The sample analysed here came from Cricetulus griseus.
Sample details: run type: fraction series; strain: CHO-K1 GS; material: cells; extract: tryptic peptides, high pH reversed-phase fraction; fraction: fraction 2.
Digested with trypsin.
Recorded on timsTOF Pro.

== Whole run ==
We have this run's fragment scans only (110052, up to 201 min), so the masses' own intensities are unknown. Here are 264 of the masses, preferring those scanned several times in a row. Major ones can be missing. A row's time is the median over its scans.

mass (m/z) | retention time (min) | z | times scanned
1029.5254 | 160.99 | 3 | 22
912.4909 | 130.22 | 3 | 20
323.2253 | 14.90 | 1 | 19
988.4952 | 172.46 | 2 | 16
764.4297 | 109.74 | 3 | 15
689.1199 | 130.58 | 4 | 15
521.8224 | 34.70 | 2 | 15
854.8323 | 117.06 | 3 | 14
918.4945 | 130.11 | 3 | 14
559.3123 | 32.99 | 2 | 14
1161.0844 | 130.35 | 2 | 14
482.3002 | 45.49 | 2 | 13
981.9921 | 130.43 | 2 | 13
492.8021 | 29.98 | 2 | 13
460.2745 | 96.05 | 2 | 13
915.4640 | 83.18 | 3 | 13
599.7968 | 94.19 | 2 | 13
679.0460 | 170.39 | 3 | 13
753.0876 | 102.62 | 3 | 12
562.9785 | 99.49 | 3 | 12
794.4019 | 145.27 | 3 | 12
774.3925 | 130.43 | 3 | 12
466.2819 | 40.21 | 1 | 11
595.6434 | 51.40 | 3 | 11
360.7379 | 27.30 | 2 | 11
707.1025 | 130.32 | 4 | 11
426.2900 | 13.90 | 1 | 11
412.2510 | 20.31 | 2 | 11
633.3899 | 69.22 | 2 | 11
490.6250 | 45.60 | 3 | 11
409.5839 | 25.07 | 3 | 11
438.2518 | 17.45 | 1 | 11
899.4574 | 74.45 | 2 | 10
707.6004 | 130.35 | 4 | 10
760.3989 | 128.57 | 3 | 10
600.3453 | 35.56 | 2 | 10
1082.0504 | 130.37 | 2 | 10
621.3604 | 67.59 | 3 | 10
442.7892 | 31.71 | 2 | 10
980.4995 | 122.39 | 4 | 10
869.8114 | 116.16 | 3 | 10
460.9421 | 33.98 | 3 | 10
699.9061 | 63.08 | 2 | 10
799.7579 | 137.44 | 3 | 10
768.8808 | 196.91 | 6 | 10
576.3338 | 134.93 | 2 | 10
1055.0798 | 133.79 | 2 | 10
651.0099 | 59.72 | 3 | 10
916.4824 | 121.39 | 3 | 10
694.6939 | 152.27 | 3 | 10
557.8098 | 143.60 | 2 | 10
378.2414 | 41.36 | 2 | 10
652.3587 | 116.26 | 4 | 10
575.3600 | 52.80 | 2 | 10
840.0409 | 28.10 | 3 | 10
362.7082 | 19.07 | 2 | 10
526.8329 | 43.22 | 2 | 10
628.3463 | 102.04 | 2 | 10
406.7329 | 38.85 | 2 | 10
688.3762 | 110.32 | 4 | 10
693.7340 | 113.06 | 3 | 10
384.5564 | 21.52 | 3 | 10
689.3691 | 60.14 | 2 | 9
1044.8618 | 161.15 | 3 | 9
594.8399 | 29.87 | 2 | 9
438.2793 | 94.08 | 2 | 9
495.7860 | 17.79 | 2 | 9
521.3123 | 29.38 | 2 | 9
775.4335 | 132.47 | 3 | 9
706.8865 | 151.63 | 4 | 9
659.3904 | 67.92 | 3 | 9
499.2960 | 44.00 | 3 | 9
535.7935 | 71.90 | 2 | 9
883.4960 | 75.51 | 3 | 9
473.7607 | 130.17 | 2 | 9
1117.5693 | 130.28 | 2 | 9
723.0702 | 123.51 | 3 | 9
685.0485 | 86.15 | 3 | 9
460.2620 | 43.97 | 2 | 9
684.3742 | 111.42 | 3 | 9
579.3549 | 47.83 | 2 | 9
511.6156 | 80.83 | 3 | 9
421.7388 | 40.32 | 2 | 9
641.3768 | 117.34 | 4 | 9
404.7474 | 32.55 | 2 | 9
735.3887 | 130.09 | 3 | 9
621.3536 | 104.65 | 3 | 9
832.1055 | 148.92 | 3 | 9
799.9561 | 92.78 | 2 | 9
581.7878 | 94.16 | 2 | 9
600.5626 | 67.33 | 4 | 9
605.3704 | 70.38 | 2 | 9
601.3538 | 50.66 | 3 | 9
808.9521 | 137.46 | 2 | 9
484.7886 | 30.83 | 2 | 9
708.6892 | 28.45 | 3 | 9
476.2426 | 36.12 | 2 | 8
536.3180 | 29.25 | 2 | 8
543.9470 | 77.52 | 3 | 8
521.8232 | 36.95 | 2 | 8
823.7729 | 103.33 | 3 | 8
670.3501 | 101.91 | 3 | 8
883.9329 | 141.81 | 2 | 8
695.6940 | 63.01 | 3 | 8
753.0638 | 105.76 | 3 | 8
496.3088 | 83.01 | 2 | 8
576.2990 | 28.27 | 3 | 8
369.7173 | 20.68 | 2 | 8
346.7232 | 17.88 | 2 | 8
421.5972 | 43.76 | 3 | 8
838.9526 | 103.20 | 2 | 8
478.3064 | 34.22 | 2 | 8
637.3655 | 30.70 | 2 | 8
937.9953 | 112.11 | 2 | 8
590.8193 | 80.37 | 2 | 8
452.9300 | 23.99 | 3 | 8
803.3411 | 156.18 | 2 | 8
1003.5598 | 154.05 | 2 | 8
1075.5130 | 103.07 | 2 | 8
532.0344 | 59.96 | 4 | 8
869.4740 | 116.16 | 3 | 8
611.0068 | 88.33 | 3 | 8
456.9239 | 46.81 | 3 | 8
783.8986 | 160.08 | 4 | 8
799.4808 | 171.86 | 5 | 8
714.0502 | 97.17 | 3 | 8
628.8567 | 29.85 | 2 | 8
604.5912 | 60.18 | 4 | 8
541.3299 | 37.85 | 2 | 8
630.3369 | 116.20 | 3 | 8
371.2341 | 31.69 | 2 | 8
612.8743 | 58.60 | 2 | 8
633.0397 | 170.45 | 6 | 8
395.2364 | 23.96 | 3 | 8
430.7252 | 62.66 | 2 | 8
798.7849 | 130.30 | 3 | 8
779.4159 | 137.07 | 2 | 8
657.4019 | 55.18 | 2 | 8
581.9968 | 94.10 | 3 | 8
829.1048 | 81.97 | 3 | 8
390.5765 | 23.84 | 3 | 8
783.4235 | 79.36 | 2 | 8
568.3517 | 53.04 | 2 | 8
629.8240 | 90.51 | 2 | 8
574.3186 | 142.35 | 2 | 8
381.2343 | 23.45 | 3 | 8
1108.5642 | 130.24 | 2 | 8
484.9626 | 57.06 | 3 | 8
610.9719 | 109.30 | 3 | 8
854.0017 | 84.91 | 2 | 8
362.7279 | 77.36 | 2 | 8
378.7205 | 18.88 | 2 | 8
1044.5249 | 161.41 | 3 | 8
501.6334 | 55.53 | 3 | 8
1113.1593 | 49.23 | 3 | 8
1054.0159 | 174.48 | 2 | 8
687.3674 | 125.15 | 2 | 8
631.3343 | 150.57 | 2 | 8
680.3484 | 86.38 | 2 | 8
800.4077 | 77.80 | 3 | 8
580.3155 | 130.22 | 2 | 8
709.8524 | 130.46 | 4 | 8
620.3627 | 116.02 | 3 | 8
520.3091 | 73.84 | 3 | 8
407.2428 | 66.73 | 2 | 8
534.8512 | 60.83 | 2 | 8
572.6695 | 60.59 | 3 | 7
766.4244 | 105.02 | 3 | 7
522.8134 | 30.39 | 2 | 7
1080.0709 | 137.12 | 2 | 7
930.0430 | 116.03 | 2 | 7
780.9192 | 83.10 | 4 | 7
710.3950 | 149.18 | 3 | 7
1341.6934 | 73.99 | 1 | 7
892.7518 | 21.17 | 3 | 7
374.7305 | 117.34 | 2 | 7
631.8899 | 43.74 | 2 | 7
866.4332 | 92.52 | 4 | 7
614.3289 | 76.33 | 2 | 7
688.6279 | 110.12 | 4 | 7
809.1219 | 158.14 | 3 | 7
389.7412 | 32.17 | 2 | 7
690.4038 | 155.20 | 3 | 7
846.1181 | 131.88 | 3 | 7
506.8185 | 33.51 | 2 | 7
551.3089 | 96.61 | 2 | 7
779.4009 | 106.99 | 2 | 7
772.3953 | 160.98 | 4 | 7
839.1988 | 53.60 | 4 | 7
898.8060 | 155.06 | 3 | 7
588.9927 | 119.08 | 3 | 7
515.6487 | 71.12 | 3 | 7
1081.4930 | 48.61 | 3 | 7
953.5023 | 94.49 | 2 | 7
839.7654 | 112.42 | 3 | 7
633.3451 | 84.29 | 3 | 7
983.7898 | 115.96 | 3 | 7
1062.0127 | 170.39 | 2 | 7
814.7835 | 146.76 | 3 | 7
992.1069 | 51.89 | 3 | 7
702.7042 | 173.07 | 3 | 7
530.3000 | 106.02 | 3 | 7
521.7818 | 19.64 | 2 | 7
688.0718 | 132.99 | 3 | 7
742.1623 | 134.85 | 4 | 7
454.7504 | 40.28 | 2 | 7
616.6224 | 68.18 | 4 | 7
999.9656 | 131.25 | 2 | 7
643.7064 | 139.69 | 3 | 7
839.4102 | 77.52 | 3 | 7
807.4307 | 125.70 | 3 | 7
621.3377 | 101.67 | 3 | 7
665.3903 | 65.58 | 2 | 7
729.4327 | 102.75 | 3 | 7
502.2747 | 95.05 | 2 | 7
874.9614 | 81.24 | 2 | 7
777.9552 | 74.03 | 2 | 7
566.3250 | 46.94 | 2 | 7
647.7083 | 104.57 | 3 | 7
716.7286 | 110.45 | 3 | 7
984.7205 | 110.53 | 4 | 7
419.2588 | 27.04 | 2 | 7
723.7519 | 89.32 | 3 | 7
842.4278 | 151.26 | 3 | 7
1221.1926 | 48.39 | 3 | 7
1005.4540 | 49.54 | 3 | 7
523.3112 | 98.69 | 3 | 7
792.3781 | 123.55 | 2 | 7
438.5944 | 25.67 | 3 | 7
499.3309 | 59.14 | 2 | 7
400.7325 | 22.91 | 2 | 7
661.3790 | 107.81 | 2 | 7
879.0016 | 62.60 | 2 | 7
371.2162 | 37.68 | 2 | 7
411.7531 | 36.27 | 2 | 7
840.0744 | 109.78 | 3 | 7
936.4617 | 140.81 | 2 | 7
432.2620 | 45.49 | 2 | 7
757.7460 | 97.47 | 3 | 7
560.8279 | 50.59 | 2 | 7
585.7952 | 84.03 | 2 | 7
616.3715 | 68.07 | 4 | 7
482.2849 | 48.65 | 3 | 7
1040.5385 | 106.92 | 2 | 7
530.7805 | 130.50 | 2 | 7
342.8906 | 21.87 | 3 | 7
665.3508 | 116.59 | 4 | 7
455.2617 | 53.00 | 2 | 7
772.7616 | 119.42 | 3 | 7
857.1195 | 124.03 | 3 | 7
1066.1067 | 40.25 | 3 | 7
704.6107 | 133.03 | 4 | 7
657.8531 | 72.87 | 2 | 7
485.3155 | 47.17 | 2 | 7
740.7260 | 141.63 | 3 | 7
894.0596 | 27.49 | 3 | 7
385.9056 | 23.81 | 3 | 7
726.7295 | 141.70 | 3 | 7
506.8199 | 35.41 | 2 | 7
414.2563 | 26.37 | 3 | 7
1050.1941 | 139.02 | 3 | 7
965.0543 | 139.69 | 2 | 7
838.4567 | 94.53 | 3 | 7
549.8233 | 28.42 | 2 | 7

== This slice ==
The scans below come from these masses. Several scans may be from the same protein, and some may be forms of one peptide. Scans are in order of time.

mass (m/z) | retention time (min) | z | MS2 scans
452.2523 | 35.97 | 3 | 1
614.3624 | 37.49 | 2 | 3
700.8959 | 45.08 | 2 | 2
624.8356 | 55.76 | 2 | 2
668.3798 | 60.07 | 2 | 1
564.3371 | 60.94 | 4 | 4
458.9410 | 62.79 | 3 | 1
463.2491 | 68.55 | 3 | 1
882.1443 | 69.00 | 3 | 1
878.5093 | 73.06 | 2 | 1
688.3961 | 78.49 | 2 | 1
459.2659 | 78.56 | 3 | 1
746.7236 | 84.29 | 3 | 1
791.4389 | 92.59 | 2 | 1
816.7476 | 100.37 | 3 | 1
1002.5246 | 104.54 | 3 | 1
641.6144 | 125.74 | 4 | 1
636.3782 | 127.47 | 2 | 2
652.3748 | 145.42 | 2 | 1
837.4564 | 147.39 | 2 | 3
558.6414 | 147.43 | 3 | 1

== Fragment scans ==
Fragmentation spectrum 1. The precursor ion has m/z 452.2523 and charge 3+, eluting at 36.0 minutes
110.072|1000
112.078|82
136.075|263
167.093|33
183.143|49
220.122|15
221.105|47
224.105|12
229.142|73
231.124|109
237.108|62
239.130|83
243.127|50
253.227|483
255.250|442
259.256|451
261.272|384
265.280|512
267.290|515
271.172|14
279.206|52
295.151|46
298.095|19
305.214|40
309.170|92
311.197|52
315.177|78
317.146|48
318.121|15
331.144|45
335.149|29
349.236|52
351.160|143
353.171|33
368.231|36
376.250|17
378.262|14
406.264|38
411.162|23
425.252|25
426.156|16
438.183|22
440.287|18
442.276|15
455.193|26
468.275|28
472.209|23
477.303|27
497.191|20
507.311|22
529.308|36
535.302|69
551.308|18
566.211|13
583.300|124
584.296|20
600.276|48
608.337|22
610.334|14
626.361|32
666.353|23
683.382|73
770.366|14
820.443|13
Peak identities:
mz,ion
110.072,immonium H
305.214,tag ion
368.231,y3-NH3
378.262,a1
406.264,b1
425.252,y4-NH3
442.276,y4
507.311,a2
529.308,y5
535.302,b2
626.361,y6
666.353,y7-NH3
683.382,y7
820.443,y8
Proposed peptide: [TMTpro]-TEHGPSGPLR (0.99)

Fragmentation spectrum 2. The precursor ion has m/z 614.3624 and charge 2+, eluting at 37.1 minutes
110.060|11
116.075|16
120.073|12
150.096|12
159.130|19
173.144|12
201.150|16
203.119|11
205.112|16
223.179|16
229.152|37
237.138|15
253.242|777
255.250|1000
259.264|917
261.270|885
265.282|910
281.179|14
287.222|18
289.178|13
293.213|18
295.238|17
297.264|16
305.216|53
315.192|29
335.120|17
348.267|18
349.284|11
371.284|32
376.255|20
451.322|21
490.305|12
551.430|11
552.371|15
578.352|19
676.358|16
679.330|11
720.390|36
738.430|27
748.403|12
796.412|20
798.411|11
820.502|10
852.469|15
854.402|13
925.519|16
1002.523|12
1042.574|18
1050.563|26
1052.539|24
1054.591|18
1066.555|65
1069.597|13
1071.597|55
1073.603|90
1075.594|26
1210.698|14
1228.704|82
Peak identities:
mz,ion
305.216,tag ion
376.255,b1
451.322,y1
578.352,a3
720.390,b5
852.469,y6
Proposed peptide: [TMTpro]-ATEGGGK[TMTpro] (0.60) or [TMTpro]-AASADGK[TMTpro] (0.20)

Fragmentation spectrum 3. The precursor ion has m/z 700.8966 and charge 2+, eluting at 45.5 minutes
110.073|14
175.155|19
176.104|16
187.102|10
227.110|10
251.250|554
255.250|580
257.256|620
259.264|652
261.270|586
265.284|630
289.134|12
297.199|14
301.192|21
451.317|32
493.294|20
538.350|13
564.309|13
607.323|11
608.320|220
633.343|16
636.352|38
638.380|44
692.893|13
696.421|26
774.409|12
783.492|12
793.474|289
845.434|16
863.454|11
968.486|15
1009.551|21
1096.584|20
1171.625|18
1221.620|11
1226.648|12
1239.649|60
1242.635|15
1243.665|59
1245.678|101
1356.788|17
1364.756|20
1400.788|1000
Peak identities:
mz,ion
451.317,y1
493.294,b2
538.350,y2
608.320,b3
696.421,y4
793.474,y5
845.434,b6-H2O
863.454,b6
1009.551,y7
1400.788,p
Proposed peptide: [TMTpro]-STDPGTSK[TMTpro] (0.90)

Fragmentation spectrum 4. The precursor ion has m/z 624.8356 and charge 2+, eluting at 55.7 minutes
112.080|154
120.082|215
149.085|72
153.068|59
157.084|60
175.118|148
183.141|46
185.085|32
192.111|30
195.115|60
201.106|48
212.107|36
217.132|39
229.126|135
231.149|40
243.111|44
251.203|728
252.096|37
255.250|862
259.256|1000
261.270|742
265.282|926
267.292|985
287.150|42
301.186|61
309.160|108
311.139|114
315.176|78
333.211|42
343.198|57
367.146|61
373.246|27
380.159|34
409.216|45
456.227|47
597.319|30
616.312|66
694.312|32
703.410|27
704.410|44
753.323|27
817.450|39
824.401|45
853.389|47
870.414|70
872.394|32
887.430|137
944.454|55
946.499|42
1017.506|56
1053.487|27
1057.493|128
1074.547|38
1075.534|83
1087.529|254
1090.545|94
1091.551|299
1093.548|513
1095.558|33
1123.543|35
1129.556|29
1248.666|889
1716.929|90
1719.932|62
Peak identities:
mz,ion
120.082,immonium F
175.118,y1
616.312,p-NH3++
703.410,b4
817.450,b5
870.414,y7-NH3
887.430,y7
1074.547,b7
1248.666,p
Proposed peptide: [TMTpro]-GPPFNQER (0.90)

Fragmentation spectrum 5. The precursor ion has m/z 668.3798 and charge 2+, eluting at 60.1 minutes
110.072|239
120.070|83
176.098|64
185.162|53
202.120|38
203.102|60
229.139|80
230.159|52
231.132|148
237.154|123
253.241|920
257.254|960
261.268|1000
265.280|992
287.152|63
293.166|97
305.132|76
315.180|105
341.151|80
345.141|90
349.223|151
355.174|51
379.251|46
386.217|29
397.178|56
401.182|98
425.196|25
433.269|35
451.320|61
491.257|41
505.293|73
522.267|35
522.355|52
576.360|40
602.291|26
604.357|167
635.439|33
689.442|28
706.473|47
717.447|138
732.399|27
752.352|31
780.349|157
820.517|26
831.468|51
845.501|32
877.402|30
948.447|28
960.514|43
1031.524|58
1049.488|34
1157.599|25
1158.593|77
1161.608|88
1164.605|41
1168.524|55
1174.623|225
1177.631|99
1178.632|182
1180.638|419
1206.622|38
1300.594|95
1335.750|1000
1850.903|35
Peak identities:
mz,ion
386.217,y3-H2O
491.257,y4
505.293,b2
602.291,y5-NH3
604.357,b3
717.447,b4
732.399,y6
831.468,y7
845.501,b5
960.514,y8
1335.750,p
Proposed peptide: [TMTpro]-AEVLQSTQR (0.90)

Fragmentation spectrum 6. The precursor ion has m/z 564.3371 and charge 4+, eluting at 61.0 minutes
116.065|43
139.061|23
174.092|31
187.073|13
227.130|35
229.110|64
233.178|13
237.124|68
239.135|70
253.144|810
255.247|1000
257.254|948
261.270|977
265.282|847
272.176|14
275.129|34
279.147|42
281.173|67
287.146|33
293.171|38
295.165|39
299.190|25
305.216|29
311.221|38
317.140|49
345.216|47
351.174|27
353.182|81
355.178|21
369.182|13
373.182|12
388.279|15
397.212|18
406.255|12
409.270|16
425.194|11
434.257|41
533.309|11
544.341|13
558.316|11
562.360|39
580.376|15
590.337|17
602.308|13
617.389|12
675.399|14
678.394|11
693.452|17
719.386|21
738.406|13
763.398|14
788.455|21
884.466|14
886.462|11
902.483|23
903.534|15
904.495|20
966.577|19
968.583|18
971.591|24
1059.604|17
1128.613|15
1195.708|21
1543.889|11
Peak identities:
mz,ion
272.176,y2
305.216,tag ion
406.255,a1
434.257,b1
1059.604,y6
1195.708,b5
Proposed peptide: [TMTpro]-ETVEK[TMTpro]PEEK[TMTpro]PR (0.90)

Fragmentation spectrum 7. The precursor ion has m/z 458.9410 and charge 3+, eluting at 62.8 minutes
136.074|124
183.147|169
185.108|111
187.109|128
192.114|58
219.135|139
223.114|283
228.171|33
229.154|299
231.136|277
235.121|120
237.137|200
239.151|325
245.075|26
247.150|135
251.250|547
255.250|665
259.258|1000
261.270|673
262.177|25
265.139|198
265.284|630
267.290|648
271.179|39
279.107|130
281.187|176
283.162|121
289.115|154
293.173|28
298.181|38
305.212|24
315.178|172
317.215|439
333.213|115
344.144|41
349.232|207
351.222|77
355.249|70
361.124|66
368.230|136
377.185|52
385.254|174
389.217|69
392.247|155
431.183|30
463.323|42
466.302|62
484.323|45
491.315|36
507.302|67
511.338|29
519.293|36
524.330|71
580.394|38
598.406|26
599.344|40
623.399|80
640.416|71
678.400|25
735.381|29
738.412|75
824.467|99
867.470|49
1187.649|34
Peak identities:
mz,ion
271.179,y4++
305.212,tag ion
368.230,y3-NH3
385.254,y3
392.247,b1
463.323,a2
491.315,b2
524.330,y4-NH3
623.399,y5-NH3
640.416,y5
735.381,b4
738.412,y6-NH3
867.470,y7-NH3
Proposed peptide: [TMTpro]-SVEDVRPLR (0.90)

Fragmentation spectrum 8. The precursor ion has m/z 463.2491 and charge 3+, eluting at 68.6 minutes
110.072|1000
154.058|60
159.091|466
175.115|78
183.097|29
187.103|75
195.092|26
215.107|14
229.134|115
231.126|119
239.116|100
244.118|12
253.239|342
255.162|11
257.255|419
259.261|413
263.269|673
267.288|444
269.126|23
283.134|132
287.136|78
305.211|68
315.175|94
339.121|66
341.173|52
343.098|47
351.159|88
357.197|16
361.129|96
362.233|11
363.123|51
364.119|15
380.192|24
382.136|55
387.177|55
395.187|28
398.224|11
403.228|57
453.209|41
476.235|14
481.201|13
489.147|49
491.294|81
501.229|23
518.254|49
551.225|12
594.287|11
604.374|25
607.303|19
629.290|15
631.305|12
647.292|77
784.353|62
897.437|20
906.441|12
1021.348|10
Peak identities:
mz,ion
110.072,immonium H
159.091,immonium W
175.115,y1
287.136,y2-NH3
305.211,tag ion
380.192,internal-IHE
382.136,internal-HED
403.228,y3
481.201,internal-HEDV
491.294,b1
501.229,y4-NH3
518.254,y4
604.374,b2
607.303,b7++
629.290,y5-H2O
647.292,y5
784.353,y6
897.437,y7
Proposed peptide: [TMTpro]-WIHEDVER (0.99)

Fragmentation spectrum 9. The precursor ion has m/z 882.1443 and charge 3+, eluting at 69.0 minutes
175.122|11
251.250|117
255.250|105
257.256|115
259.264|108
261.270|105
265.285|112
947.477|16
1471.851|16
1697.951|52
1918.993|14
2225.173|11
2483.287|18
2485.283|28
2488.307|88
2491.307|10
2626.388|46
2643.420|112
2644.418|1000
Peak identities:
mz,ion
175.122,y1
947.477,b6
1471.851,y11
1697.951,y13
2225.173,y18
2644.418,p
Proposed peptide: [TMTpro]-DAQQAEPEGQEK[TMTpro]PSPAVVR (0.60)

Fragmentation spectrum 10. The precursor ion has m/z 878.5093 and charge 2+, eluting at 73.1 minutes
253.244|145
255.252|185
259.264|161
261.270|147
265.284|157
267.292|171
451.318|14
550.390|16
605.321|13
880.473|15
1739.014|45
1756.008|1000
Peak identities:
mz,ion
451.318,y1
550.390,y2
605.321,b3
1756.008,p
Proposed peptide: [TMTpro]-NADVSSQTVVK[TMTpro] (0.90)

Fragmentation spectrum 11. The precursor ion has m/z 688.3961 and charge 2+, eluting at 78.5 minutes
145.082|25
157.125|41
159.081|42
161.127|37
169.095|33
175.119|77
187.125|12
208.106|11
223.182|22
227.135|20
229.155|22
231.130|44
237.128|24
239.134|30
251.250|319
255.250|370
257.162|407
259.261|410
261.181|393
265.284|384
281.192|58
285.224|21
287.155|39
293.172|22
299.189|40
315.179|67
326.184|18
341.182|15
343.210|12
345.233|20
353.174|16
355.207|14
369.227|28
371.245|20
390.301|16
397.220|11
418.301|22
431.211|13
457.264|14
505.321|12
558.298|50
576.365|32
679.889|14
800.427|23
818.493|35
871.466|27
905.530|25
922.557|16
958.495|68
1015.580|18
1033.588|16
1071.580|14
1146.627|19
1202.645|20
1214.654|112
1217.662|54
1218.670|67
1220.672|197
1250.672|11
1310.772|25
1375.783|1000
Peak identities:
mz,ion
175.119,y1
326.184,y3-NH3
343.210,y3
390.301,a1
418.301,b1
558.298,y5
576.365,b3
679.889,p-NH3++
800.427,y7
818.493,b5
871.466,y8
905.530,b6
958.495,y9
1015.580,b7-H2O
1033.588,b7
1375.783,p
Proposed peptide: [TMTpro]-ISALESQPAR (0.90)

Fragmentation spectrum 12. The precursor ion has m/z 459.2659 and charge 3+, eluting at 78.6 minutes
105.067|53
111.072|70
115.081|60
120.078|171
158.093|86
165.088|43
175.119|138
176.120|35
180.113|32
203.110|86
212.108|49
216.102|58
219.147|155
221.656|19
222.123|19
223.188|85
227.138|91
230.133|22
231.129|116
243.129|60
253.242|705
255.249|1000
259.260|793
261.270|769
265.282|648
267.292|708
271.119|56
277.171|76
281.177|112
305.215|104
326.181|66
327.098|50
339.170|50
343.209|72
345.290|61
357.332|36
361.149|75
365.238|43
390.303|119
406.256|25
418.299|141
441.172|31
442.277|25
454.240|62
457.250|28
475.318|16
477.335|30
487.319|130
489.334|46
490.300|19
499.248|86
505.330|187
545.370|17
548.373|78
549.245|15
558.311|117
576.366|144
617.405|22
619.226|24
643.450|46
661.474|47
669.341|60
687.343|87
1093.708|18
Same neutral mass as scan 11, at another charge and at about the same time. Shared peaks include scan 11's b1, b3, y1 and y3.
Peak identities:
mz,ion
158.093,y1-NH3
175.119,y1
176.120,y1 M+1
305.215,tag ion
326.181,y3-NH3
343.209,y3
390.303,a1
418.299,b1
454.240,y4-NH3
477.335,a2
487.319,b2-H2O
505.330,b2
548.373,a3
576.366,b3
687.343,y6
Proposed peptide: [TMTpro]-ISALESQPAR (0.99)

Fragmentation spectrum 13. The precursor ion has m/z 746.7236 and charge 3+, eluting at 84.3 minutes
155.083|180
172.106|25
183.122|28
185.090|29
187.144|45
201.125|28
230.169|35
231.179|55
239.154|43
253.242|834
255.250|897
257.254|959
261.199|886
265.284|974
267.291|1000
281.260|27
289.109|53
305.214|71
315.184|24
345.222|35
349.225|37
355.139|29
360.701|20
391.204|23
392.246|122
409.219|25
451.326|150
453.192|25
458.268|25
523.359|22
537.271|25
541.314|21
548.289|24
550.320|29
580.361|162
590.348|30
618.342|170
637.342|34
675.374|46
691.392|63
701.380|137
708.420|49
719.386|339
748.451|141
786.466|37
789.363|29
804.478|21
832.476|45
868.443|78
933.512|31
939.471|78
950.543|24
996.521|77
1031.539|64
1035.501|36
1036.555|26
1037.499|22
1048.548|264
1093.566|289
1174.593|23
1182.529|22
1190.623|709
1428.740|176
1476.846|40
Peak identities:
mz,ion
305.214,tag ion
392.246,b1
451.326,y1
580.361,y2
590.348,a3
618.342,b3
691.392,y3-NH3
701.380,b4-H2O
708.420,y3
719.386,b4
804.478,a5
832.476,b5
868.443,y4
933.512,b6
939.471,y5
996.521,y6
1048.548,b7
1093.566,y7
1190.623,y8
Proposed peptide: [TMTpro]-SPETLTDPPGAC[Carbamidomethyl]QEK[TMTpro] (0.99)

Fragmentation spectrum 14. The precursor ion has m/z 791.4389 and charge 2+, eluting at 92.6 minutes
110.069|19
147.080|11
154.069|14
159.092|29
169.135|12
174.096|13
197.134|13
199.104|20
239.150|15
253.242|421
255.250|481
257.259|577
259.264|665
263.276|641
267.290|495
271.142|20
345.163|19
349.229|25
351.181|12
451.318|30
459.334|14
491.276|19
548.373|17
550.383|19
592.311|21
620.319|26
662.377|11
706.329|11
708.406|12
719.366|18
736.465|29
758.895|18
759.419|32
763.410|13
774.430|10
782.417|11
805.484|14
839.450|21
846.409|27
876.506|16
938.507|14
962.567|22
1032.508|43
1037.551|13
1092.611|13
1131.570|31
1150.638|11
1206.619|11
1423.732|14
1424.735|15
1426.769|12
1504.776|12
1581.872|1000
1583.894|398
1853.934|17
Peak identities:
mz,ion
159.092,immonium W
451.318,y1
491.276,b2
550.383,y2
620.319,b3
736.465,y3
846.409,b5
962.567,y5
1032.508,b6
1131.570,b7
1206.619,y7
1581.872,p
Proposed peptide: [TMTpro]-ADEPEWVK[TMTpro] (0.75)

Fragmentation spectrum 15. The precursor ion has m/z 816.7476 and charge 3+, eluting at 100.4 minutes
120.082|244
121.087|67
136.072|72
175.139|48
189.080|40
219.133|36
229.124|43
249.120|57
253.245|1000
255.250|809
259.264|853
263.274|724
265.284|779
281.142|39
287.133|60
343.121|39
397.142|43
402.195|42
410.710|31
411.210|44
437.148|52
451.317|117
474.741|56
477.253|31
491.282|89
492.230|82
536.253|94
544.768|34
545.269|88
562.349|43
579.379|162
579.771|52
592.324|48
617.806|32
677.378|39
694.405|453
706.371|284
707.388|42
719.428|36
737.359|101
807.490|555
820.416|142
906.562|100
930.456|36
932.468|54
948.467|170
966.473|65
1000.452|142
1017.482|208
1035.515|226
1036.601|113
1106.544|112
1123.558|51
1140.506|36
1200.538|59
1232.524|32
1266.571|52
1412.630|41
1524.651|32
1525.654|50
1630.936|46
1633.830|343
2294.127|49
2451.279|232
Peak identities:
mz,ion
120.082,immonium F
121.087,immonium F M+1
287.133,internal-QSA
437.148,internal-C[Carbamidomethyl]FE
451.317,y1
491.282,b2
562.349,y2-NH3
579.379,y2
592.324,b3
677.378,y3-NH3
694.405,y3
706.371,b4
807.490,y4
820.416,b5
906.562,y5
930.456,b6-H2O
948.467,b6
1017.482,b7-H2O
1035.515,b7
1106.544,b8
1266.571,b9
1524.651,b11-H2O
1525.654,b11-NH3
Proposed peptide: [TMTpro]-ADTNNQSAC[Carbamidomethyl]FEVIDQK[TMTpro] (0.99)

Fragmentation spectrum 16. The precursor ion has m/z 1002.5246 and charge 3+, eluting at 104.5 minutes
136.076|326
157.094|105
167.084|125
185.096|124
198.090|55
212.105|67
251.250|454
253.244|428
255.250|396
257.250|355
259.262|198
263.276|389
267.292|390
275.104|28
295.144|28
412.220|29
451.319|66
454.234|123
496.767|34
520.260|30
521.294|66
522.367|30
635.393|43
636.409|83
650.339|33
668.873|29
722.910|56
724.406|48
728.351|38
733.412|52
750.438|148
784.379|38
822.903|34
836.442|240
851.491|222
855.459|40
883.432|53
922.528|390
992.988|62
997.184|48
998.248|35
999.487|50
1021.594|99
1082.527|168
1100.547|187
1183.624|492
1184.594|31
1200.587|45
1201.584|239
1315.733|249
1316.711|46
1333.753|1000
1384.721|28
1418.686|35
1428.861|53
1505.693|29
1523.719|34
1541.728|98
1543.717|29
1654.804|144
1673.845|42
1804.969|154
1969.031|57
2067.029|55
Peak identities:
mz,ion
136.076,immonium Y
212.105,internal-PN
412.220,internal-SLPN
451.319,y1
521.294,b2
522.367,y2
636.409,y3
733.412,y4-NH3
750.438,y4
836.442,b5
851.491,y5
922.528,y6
999.487,b6
1021.594,y7
1082.527,b7-H2O
1100.547,b7
1184.594,y20-H2O++
1201.584,b8
1315.733,y10-H2O
1316.711,y10-NH3
1333.753,y10
1541.728,b12-H2O
1654.804,b13-H2O
1804.969,y15
2067.029,b17-NH3
Proposed peptide: [TMTpro]-ESVTDYTTPSSSLPNTVATNNAK[TMTpro] (0.99)

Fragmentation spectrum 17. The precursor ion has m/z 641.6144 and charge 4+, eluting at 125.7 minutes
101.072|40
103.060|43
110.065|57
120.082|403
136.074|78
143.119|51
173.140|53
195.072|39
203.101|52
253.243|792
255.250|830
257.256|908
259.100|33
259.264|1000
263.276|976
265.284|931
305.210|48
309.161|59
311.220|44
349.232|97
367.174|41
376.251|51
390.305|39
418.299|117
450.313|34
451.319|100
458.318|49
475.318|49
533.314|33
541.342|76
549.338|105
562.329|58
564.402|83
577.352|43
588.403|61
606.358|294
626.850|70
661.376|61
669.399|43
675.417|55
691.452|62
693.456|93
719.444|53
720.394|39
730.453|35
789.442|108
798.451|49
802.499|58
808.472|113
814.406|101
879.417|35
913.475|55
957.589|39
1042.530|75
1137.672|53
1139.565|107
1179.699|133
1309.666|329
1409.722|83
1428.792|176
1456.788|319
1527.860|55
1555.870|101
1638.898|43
Peak identities:
mz,ion
120.082,immonium F
390.305,a1
418.299,b1
451.319,y1
564.402,y2
626.850,b6++
808.472,y4
1137.672,b5
1428.792,a8
1456.788,b8
1527.860,a9
1555.870,b9
1638.898,b10-H2O
Proposed peptide: [TMTpro]-IDGDK[TMTpro]DGFVTVDELK[TMTpro] (0.99)

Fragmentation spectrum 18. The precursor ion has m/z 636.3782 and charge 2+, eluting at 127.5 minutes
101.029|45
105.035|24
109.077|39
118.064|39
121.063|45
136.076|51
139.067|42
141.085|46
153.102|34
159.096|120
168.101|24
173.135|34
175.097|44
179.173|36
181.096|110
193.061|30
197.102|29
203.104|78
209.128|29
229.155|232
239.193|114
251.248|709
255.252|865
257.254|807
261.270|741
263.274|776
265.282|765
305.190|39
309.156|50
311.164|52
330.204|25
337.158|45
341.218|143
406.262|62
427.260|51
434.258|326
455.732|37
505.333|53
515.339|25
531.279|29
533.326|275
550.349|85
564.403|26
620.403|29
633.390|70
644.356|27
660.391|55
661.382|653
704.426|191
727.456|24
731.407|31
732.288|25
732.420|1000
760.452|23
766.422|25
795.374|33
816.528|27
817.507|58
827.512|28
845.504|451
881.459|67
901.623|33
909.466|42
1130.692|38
Peak identities:
mz,ion
229.155,y2
330.204,y3
406.262,a1
427.260,y4
434.258,b1
505.333,a2
533.326,b2
633.390,a3
644.356,b3-NH3
661.382,b3
704.426,a4
732.420,b4
817.507,a5
845.504,b5
Proposed peptide: [TMTpro]-EVQALPTPL (0.99)

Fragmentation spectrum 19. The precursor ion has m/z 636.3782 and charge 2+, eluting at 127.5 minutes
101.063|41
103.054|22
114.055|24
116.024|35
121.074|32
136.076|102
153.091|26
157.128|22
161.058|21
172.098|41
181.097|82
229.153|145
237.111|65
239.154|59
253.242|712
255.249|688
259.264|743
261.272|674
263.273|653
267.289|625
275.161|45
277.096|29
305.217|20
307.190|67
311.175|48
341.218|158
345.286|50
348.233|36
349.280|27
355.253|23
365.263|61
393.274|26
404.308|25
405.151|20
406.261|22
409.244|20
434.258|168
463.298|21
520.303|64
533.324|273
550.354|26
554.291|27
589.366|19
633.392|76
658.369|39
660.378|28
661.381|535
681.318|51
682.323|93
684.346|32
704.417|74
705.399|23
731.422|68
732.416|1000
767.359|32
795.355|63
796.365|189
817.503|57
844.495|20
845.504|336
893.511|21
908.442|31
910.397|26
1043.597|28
The same precursor as scan 18 and at about the same time. Shared peaks include that scan's b1, b2, b3, b4, b5 and y2.
Peak identities:
mz,ion
229.153,y2
406.261,a1
409.244,y4-H2O
434.258,b1
533.324,b2
633.392,a3
661.381,b3
732.416,b4
817.503,a5
845.504,b5
1043.597,b7
Proposed peptide: [TMTpro]-EVQALPTPL (0.95)

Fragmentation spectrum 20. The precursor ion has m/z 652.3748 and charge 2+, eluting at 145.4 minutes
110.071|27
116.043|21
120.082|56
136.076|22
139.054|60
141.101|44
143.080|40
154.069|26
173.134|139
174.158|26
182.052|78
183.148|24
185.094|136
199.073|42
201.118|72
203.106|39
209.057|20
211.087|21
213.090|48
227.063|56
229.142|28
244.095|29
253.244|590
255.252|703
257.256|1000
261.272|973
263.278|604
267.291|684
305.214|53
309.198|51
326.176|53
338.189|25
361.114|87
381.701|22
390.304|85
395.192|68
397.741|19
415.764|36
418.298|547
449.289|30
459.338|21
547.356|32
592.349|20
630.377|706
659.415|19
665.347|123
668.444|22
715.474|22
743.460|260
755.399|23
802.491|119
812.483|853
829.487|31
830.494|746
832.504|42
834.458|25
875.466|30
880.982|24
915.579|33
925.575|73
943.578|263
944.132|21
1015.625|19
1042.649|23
Peak identities:
mz,ion
244.095,y2-H2O
305.214,tag ion
390.304,a1
418.298,b1
630.377,b3
743.460,b4
812.483,b5-H2O
830.494,b5
915.579,a6
925.575,b6-H2O
943.578,b6
1042.649,b7
Proposed peptide: [TMTpro]-LPDLSLVEN (0.95)

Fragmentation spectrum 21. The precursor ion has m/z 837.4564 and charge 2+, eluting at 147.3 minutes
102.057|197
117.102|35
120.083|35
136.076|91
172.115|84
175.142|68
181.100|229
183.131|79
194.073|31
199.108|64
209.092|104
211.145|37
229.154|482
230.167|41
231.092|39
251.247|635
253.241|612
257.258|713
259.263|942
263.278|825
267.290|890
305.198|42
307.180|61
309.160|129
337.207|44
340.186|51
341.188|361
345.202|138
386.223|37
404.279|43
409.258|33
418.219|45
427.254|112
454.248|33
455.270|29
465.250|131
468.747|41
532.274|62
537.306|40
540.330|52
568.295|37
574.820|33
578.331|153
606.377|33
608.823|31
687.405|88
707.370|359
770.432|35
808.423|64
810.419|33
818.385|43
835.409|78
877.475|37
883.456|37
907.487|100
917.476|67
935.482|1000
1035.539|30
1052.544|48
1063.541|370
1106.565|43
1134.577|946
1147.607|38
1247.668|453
Compared with scan 18, this peptide measures about 402.16 Da heavier. Shared peaks include scan 18's y2 and y4. Shifted by that mass: scan 18's b2 to 935.482 (b5 here), b3 to 1063.541 (b6 here), b4 to 1134.577 (b7 here), b5 to 1247.668 (b8 here).
Peak identities:
mz,ion
211.145,y2-H2O
229.154,y2
427.254,y4
465.250,b1
578.331,b2
707.370,b3
907.487,a5
917.476,b5-H2O
935.482,b5
1035.539,a6
1063.541,b6
1134.577,b7
1247.668,b8
Proposed peptide: [TMTpro]-C[Carbamidomethyl]LEEVQALPTPL (0.99)

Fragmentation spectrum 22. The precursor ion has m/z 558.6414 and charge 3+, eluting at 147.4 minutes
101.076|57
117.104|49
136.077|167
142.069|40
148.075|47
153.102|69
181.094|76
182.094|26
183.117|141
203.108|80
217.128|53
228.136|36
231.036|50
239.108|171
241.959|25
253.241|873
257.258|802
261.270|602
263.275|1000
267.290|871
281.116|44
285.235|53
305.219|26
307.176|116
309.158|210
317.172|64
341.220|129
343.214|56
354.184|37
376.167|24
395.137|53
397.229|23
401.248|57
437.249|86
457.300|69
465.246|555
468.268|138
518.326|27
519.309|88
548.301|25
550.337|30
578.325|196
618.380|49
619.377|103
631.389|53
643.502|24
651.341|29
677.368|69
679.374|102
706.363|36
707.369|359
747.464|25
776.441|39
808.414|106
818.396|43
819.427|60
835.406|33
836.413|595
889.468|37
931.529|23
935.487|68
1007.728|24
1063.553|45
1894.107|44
The same neutral mass as scan 21, at another charge and at about the same time. Recurring here: that scan's b1, b2, b3, b5 and b6.
Peak identities:
mz,ion
437.249,a1
465.246,b1
550.337,a2
578.325,b2
679.374,a3
707.369,b3
808.414,a4
818.396,b4-H2O
836.413,b4
935.487,b5
1063.553,b6
Proposed peptide: [TMTpro]-C[Carbamidomethyl]LEEVQALPTPL (0.98)

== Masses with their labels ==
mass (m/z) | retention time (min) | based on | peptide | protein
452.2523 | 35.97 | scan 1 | [TMTpro]-TEHGPSGPLR | Prrc2c
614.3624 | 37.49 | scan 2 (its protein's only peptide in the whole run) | [TMTpro]-ATEGGGK[TMTpro] (uncertain) | Wdr20, if the peptide is right (rests on one peptide)
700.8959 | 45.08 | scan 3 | [TMTpro]-STDPGTSK[TMTpro] | Prrc2c
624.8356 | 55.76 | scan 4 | [TMTpro]-GPPFNQER | Prrc2c
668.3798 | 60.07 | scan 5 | [TMTpro]-AEVLQSTQR | Prrc2c
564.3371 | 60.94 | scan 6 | [TMTpro]-ETVEK[TMTpro]PEEK[TMTpro]PR | Prrc2c
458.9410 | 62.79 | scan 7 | [TMTpro]-SVEDVRPLR | Prrc2c
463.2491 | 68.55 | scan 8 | [TMTpro]-WIHEDVER | Calumenin (G3GZ90)
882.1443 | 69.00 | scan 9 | [TMTpro]-DAQQAEPEGQEK[TMTpro]PSPAVVR (uncertain) | Prrc2c, if the peptide is right
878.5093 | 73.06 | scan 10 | [TMTpro]-NADVSSQTVVK[TMTpro] | Prrc2c
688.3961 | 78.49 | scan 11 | [TMTpro]-ISALESQPAR | Prrc2c
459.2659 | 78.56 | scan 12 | [TMTpro]-ISALESQPAR | Prrc2c
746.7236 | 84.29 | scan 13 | [TMTpro]-SPETLTDPPGAC[Carbamidomethyl]QEK[TMTpro] | Prrc2c
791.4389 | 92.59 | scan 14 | [TMTpro]-ADEPEWVK[TMTpro] (uncertain) | Calumenin (G3GZ90), if the peptide is right
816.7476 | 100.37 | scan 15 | [TMTpro]-ADTNNQSAC[Carbamidomethyl]FEVIDQK[TMTpro] | Prrc2c
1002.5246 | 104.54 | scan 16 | [TMTpro]-ESVTDYTTPSSSLPNTVATNNAK[TMTpro] | Prrc2c
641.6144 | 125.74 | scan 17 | [TMTpro]-IDGDK[TMTpro]DGFVTVDELK[TMTpro] | Calumenin (G3GZ90)
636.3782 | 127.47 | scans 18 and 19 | [TMTpro]-EVQALPTPL | Nhp2
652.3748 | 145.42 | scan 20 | [TMTpro]-LPDLSLVEN | Prrc2c
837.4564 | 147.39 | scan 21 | [TMTpro]-C[Carbamidomethyl]LEEVQALPTPL | Nhp2
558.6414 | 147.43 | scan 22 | [TMTpro]-C[Carbamidomethyl]LEEVQALPTPL | Nhp2

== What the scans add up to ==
- Scans 1, 3, 4, 5, 6, 7, 10, 11, 12, 13, 15, 16 and 20: 12 peptides of Protein PRRC2C isoform X2 (Prrc2c, A0A9J7JSD1). These scans cover residues 394-401, 865-889, 899-908, 945-955, 1212-1221, 1498-1508, 2071-2079, 2119-2126, 2155-2177, 2790-2798 and 2823-2837 of its 2870 residues. Scan 9 may belong here too.
- Scans 8 and 17: 2 peptides of Calumenin (I79_003123, G3GZ90). These scans cover residues 467-481 and 491-498 of its 763 residues. Scan 14 may belong here too.
- Scans 18, 19, 21 and 22: 2 peptides of H/ACA ribonucleoprotein complex subunit 2 (Nhp2, G3H2E1). These scans cover residues 142-153 of its 153 residues.